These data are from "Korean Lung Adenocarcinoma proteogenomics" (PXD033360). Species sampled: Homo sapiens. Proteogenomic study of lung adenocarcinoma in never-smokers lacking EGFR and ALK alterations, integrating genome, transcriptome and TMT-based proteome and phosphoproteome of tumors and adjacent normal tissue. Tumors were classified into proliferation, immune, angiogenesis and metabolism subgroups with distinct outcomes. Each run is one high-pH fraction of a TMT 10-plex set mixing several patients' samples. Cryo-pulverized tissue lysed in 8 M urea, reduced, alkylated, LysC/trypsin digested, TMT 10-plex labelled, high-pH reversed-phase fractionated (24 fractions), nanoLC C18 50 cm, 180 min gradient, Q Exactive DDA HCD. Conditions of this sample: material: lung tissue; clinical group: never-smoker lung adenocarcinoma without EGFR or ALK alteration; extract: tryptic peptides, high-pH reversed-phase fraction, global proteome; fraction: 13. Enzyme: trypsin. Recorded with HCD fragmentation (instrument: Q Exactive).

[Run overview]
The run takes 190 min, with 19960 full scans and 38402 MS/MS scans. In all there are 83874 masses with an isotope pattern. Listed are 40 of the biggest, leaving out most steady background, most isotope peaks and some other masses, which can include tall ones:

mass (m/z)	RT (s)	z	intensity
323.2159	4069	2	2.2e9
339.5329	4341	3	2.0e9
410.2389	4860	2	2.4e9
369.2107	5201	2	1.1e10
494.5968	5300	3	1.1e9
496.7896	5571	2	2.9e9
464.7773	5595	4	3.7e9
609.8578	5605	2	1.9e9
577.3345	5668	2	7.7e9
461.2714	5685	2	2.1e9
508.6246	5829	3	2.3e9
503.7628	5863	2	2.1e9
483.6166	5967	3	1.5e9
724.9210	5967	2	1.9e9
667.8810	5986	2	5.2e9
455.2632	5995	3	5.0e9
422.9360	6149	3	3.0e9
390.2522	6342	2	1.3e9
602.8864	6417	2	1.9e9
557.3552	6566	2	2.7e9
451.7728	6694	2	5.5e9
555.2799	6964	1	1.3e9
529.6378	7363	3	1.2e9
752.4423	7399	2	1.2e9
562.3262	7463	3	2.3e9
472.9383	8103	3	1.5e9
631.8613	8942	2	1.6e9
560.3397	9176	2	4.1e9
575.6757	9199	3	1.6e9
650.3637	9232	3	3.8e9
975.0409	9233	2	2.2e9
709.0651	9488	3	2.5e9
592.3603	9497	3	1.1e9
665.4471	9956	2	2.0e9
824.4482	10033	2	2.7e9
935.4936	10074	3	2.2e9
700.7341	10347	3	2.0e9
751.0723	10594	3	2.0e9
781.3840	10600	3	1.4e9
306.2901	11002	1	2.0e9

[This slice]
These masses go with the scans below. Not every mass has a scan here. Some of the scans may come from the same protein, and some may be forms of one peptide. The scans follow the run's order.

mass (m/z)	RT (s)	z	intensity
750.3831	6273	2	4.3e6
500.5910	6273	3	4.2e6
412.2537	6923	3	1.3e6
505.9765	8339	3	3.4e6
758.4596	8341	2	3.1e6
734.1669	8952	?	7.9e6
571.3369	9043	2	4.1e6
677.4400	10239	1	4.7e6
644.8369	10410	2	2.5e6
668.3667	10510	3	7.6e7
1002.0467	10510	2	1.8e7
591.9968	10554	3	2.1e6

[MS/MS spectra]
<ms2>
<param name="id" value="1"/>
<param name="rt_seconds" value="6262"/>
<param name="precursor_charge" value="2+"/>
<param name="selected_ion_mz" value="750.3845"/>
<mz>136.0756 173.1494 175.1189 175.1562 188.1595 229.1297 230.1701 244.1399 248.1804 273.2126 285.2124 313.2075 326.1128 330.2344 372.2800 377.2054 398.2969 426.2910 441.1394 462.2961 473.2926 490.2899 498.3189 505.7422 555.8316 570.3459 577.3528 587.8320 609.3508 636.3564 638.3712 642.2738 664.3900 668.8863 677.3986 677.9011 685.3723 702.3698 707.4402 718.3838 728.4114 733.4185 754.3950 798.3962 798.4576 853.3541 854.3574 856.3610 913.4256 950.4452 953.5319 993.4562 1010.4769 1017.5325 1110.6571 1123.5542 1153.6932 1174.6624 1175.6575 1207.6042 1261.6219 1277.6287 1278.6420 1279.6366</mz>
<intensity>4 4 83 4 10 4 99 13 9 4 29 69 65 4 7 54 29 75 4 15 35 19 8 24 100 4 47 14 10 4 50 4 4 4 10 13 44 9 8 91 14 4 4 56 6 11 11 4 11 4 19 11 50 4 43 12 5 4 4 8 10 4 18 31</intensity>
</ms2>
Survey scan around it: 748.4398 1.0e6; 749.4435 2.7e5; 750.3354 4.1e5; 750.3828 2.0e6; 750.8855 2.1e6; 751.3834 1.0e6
Candidate: [+229.1629]-M[+15.9949]LPDK[+229.1629]DC[+47.9847]R (0.90)
Marked peaks: 230.1701 = cleaved tag | 718.3838 = prec-CH4SO^2+ | 175.1189 = y(1) | 426.2910 = b(2)-CH4SO | 326.1128 = y(2) | 798.3962 = y(4) | 377.2054 = b(1) | 638.3712 = b(4)-CH4SO | 1010.4769 = y(6) | 685.3723 = internal-PDK[+229.1629]D | 1110.6571 = b(6)-CH4SO | 505.7422 = y(6)^2+ | 490.2899 = b(2) | 462.2961 = a(2) | 587.8320 = b(6)^2+ | 1123.5542 = y(7) | 993.4562 = y(6)-NH3 | 913.4256 = y(5) | 702.3698 = b(4) | 570.3459 = internal-PDK[+229.1629] | 1175.6575 = b(6) M+1 | 441.1394 = y(3) | 1174.6624 = b(6)

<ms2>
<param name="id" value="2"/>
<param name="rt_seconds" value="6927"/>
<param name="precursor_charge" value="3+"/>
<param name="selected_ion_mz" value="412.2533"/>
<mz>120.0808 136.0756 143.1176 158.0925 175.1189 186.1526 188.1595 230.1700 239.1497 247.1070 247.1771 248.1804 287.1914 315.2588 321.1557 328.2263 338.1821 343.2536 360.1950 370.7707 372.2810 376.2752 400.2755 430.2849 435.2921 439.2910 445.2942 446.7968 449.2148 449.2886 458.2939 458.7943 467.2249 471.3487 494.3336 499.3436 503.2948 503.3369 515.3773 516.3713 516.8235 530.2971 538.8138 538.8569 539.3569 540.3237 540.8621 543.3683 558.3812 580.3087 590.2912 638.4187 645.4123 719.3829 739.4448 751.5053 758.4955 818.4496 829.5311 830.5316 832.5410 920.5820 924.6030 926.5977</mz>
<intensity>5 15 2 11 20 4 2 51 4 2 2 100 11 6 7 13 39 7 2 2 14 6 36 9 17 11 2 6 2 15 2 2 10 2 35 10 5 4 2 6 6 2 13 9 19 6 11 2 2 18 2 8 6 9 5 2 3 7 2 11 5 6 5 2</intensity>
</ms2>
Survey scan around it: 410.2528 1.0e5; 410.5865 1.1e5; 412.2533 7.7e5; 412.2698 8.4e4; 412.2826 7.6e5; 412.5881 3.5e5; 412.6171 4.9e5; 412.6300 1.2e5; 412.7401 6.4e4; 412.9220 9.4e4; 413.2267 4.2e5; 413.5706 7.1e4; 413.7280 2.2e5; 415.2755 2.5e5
Candidate: [+229.1629]-GLVRLEYR (0.99)
Marked peaks: 230.1700 = cleaved tag | 338.1821 = y(2) | 400.2755 = b(2) | 175.1189 = y(1) | 580.3087 = y(4) | 449.2886 = b(6)^2+ | 136.0756 = imm. Y | 372.2810 = a(2) | 328.2263 = b(4)^2+ | 158.0925 = y(1)-NH3 | 287.1914 = b(1) | 467.2249 = y(3) | 499.3436 = b(3) | 719.3829 = y(5)-NH3 | 638.4187 = b(4)-NH3 | 818.4496 = y(6)-NH3 | 321.1557 = y(2)-NH3 | 360.1950 = y(5)-NH3^2+ | 471.3487 = a(3) | 449.2148 = y(3)-H2O | 751.5053 = b(5)-NH3

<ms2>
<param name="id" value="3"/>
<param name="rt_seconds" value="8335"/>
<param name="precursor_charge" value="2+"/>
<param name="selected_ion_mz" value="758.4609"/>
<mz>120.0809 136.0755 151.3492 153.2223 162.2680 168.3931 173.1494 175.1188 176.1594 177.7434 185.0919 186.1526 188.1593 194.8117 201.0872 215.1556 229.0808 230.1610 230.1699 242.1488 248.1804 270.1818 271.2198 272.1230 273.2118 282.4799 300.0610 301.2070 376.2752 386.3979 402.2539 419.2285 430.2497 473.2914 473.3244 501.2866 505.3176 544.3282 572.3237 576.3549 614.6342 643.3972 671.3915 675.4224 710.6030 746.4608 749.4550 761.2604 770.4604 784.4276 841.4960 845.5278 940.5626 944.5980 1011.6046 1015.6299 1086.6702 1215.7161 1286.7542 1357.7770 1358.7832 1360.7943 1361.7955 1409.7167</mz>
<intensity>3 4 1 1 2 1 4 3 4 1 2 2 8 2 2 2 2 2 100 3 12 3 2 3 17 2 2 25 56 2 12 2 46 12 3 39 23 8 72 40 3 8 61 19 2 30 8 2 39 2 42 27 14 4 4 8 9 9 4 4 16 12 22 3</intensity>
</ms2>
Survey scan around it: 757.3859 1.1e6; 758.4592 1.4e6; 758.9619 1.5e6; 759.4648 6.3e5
Candidate: [+229.1629]-AEAAVVAVAEK[+229.1629] (0.99)
Marked peaks: 230.1699 = cleaved tag | 572.3237 = b(4) | 671.3915 = b(5) | 376.2752 = y(1) | 430.2497 = b(2) | 841.4960 = b(7) | 576.3549 = y(3) | 501.2866 = b(3) | 770.4604 = b(6) | 746.4608 = y(5) | 845.5278 = y(6) | 301.2070 = b(1) | 505.3176 = y(2) | 675.4224 = y(4) | 273.2118 = a(1) | 940.5626 = b(8) | 402.2539 = a(2) | 473.2914 = a(3) | 1086.6702 = y(9) | 1215.7161 = y(10) | 749.4550 = prec-H2O^2+ | 643.3972 = a(5) | 1015.6299 = y(8) | 544.3282 = a(4) | 1011.6046 = b(9) | 944.5980 = y(7) | 272.1230 = internal-EAA | 270.1818 = internal-AVV | 242.1488 = internal-AAV | 201.0872 = internal-EA

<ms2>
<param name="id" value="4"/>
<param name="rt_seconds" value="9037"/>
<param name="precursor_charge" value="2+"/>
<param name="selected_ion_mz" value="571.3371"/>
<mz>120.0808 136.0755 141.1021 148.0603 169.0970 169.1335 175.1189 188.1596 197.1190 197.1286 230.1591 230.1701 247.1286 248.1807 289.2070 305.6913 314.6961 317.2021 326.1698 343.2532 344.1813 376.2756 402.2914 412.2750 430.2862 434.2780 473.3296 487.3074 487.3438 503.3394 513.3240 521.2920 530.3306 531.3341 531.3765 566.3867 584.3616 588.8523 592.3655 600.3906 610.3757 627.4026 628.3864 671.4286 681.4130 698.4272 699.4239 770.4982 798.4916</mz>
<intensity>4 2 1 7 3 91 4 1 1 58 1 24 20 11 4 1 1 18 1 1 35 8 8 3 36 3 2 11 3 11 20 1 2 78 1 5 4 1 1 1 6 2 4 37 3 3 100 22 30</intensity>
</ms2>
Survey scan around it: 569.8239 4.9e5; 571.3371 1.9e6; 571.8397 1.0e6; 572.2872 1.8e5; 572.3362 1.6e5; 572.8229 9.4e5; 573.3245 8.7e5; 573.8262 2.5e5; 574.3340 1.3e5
Candidate: [+229.1629]-SLTPAVPVE (0.99)
Marked peaks: 699.4239 = b(5) | 169.1335 = internal-VP-CO | 531.3341 = b(3) | 197.1286 = internal-VP | 671.4286 = a(5) | 430.2862 = b(2) | 344.1813 = y(3) | 798.4916 = b(6) | 230.1701 = cleaved tag | 770.4982 = a(6) | 513.3240 = b(3)-H2O | 247.1286 = y(2) | 317.2021 = b(1) | 503.3394 = a(3) | 402.2914 = a(2) | 148.0603 = y(1) | 610.3757 = b(4)-H2O | 628.3864 = b(4) | 289.2070 = a(1) | 169.0970 = internal-PA | 412.2750 = b(2)-H2O | 681.4130 = b(5)-H2O | 326.1698 = y(3)-H2O | 141.1021 = internal-PA-CO | 600.3906 = a(4)

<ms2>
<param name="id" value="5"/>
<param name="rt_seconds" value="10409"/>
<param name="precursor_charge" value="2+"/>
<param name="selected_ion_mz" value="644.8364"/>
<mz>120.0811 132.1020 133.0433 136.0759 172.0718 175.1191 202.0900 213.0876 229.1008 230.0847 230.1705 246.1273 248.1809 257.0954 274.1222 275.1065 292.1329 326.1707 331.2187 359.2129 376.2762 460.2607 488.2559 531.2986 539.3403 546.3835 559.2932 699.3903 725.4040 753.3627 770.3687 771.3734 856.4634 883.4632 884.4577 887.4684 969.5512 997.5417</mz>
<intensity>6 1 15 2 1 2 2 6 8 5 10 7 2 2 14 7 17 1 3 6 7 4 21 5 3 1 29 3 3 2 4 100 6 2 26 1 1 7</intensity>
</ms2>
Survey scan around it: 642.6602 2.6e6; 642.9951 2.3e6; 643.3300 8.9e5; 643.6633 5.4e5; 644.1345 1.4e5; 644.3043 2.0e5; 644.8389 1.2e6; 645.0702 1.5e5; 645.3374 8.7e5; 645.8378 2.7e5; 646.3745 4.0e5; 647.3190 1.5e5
Candidate: [+229.1629]-EEAPDILC[+57.0215]L (0.99)
Marked peaks: 771.3734 = b(5) | 559.2932 = b(3) | 884.4577 = b(6) | 488.2559 = b(2) | 292.1329 = y(2) | 133.0433 = imm. C(cam) | 274.1222 = y(2)-H2O | 230.1705 = cleaved tag | 997.5417 = b(7) | 359.2129 = b(1) | 856.4634 = a(6) | 213.0876 = internal-PD | 531.2986 = a(3) | 460.2607 = a(2) | 331.2187 = a(1) | 753.3627 = b(5)-H2O | 969.5512 = a(7) | 326.1707 = internal-PDI | 132.1020 = y(1)

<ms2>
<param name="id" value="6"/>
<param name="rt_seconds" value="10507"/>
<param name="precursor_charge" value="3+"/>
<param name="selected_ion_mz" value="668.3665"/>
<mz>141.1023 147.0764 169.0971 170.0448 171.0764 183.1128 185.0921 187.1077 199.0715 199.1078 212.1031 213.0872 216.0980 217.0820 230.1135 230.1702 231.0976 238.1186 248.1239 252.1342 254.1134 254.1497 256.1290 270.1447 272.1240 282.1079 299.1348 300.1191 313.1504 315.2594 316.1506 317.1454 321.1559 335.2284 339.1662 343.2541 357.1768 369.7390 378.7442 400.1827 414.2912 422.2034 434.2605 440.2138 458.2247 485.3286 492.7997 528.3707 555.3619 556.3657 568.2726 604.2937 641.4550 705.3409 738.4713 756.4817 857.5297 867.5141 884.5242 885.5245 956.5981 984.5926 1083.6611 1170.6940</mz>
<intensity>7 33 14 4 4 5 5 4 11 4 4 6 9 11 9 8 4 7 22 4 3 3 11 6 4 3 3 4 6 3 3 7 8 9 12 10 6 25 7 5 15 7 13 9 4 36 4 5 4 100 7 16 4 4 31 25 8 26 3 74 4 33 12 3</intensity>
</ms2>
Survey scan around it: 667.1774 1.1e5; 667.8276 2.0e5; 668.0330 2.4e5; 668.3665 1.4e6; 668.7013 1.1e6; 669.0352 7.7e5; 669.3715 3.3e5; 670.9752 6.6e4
Candidate: [+229.1629]-LAAAISEVVSQTPASTTQ (0.99)
Marked peaks: 556.3657 = b(4) | 885.5245 = b(7) | 485.3286 = b(3) | 147.0764 = y(1) | 984.5926 = b(8) | 738.4713 = b(6)-H2O | 867.5141 = b(7)-H2O | 756.4817 = b(6) | 248.1239 = y(2) | 604.2937 = y(6) | 414.2912 = b(2) | 169.0971 = internal-PA | 1083.6611 = b(9) | 256.1290 = internal-PAS | 217.0820 = internal-SE | 199.0715 = internal-SE-H2O | 343.2541 = b(1) | 230.1135 = y(2)-H2O | 216.0980 = internal-SQ | 230.1702 = cleaved tag | 857.5297 = a(7) | 317.1454 = internal-SQT | 238.1186 = internal-PAS-H2O | 141.1023 = internal-PA-CO | 357.1768 = internal-TPAS | 270.1447 = internal-TPA | 528.3707 = a(4) | 231.0976 = y(2)-NH3 | 252.1342 = internal-TPA-H2O | 199.1078 = internal-TP | 458.2247 = internal-PASTT | 705.3409 = y(7) | 956.5981 = a(8) | 187.1077 = internal-VS | 1170.6940 = b(10) | 299.1348 = internal-SQT-H2O | 316.1506 = internal-SEV | 315.2594 = a(1)

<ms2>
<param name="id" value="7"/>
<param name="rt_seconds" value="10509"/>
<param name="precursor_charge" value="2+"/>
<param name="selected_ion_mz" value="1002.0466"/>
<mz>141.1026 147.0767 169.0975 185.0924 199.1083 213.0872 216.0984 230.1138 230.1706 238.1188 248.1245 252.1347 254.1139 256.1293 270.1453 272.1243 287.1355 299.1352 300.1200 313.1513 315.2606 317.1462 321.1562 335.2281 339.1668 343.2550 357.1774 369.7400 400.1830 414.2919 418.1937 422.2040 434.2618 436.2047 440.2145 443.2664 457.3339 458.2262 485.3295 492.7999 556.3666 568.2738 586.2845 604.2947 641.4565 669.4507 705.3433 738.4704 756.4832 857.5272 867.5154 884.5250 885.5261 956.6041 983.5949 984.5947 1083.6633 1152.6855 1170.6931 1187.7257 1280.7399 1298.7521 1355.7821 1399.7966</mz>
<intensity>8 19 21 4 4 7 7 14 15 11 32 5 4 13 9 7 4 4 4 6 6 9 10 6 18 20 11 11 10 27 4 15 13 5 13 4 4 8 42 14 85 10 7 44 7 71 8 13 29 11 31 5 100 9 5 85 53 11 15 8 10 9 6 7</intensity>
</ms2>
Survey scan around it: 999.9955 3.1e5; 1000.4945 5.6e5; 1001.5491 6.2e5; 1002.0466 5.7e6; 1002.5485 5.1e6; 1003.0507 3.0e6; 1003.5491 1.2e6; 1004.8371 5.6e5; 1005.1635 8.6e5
The same neutral mass as scan 6, at another charge and at about the same time. The peaks in common include scan 6's b(7), b(8), b(9), b(10), y(1), y(2), y(6) and y(7).
Candidate: [+229.1629]-LAAAISEVVSQTPASTTQ (0.99)
Marked peaks: 885.5261 = b(7) | 984.5947 = b(8) | 556.3666 = b(4) | 669.4507 = b(5) | 1083.6633 = b(9) | 604.2947 = y(6) | 485.3295 = b(3) | 248.1245 = y(2) | 867.5154 = b(7)-H2O | 756.4832 = b(6) | 414.2919 = b(2) | 169.0975 = internal-PA | 343.2550 = b(1) | 147.0767 = y(1) | 230.1706 = cleaved tag | 1170.6931 = b(10) | 230.1138 = y(2)-H2O | 256.1293 = internal-PAS | 738.4704 = b(6)-H2O | 857.5272 = a(7) | 238.1188 = internal-PAS-H2O | 1152.6855 = b(10)-H2O | 357.1774 = internal-TPAS | 1280.7399 = b(11)-H2O | 317.1462 = internal-SQT | 270.1453 = internal-TPA | 1298.7521 = b(11) | 956.6041 = a(8) | 705.3433 = y(7) | 458.2262 = internal-PASTT | 141.1026 = internal-PA-CO | 586.2845 = y(6)-H2O | 216.0984 = internal-SQ | 641.4565 = a(5) | 1399.7966 = b(12) | 315.2606 = a(1) | 252.1347 = internal-TPA-H2O | 436.2047 = y(4) | 457.3339 = a(3) | 199.1083 = internal-TP | 299.1352 = internal-SQT-H2O | 418.1937 = y(4)-H2O

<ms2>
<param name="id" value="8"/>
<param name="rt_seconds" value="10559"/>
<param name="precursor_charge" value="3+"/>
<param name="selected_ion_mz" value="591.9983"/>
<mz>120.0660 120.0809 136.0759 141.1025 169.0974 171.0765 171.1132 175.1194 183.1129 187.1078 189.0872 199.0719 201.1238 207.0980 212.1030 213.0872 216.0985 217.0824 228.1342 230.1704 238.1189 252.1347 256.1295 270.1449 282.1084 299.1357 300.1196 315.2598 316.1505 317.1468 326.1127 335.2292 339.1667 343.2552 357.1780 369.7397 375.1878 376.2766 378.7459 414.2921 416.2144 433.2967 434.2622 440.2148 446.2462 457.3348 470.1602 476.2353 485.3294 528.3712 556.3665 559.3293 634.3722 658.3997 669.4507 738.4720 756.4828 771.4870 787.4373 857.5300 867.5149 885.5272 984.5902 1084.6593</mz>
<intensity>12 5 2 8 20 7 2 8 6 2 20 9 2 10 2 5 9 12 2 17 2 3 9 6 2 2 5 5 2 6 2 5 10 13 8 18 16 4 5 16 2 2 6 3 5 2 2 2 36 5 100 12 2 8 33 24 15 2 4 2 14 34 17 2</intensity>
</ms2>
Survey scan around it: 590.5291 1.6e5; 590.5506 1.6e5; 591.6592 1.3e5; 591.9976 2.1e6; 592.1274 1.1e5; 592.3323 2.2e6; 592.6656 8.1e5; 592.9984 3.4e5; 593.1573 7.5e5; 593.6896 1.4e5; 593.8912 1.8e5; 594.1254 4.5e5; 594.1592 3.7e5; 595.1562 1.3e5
Compared with scan 6, the neutral mass is about 229.10 Da lighter. Recurring here: that scan's b(1), b(2), b(3), b(4), b(6), b(7) and b(8). Shifted by that mass: scan 6's y(6) to 375.1878 (y(4) here), y(7) to 476.2353 (y(5) here).
Candidate: [+229.1629]-LAAAISEVVSQTPAST (0.99)
Marked peaks: 556.3665 = b(4) | 485.3294 = b(3) | 885.5272 = b(7) | 669.4507 = b(5) | 738.4720 = b(6)-H2O | 169.0974 = internal-PA | 189.0872 = y(2)-H2O | 984.5902 = b(8) | 230.1704 = cleaved tag | 375.1878 = y(4) | 414.2921 = b(2) | 756.4828 = b(6) | 867.5149 = b(7)-H2O | 343.2552 = b(1) | 217.0824 = internal-SE | 120.0660 = y(1) | 207.0980 = y(2) | 256.1295 = internal-PAS | 216.0985 = internal-SQ | 199.0719 = internal-SE-H2O | 357.1780 = y(4)-H2O | 141.1025 = internal-PA-CO | 183.1129 = internal-IS-H2O | 270.1449 = internal-TPA | 317.1468 = internal-SQT | 528.3712 = a(4) | 315.2598 = a(1) | 252.1347 = internal-TPA-H2O | 476.2353 = y(5) | 238.1189 = internal-PAS-H2O | 201.1238 = internal-IS | 187.1078 = internal-VS | 457.3348 = a(3) | 416.2144 = internal-VSQT | 299.1357 = internal-SQT-H2O | 857.5300 = a(7) | 316.1505 = internal-SEV

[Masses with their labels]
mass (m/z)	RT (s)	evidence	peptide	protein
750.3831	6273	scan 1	[+229.1629]-M[+15.9949]LPDK[+229.1629]DC[+47.9847]R	CFL1
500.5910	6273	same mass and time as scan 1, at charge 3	[+229.1629]-M[+15.9949]LPDK[+229.1629]DC[+47.9847]R	CFL1
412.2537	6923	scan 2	[+229.1629]-GLVRLEYR	APEX1
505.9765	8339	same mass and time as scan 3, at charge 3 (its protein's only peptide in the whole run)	[+229.1629]-AEAAVVAVAEK[+229.1629]	SELENOH (rests on one peptide)
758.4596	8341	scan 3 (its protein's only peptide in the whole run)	[+229.1629]-AEAAVVAVAEK[+229.1629]	SELENOH (rests on one peptide)
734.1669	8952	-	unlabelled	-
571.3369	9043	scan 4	[+229.1629]-SLTPAVPVE	CAST
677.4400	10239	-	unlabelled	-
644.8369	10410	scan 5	[+229.1629]-EEAPDILC[+57.0215]L	APEX1
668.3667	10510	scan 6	[+229.1629]-LAAAISEVVSQTPASTTQ	CAST
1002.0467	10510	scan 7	[+229.1629]-LAAAISEVVSQTPASTTQ	CAST
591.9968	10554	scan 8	[+229.1629]-LAAAISEVVSQTPAST	CAST

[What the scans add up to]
- Scans 2 and 5: 2 peptides of DNA repair nuclease/redox regulator APEX1 (APEX1, P27695). These scans cover residues 86-94 and 178-185 of its 318 residues.
- Scans 4, 6, 7 and 8: 3 peptides of Calpastatin (CAST, P20810). These scans cover residues 133-141 and 535-552 of its 708 residues.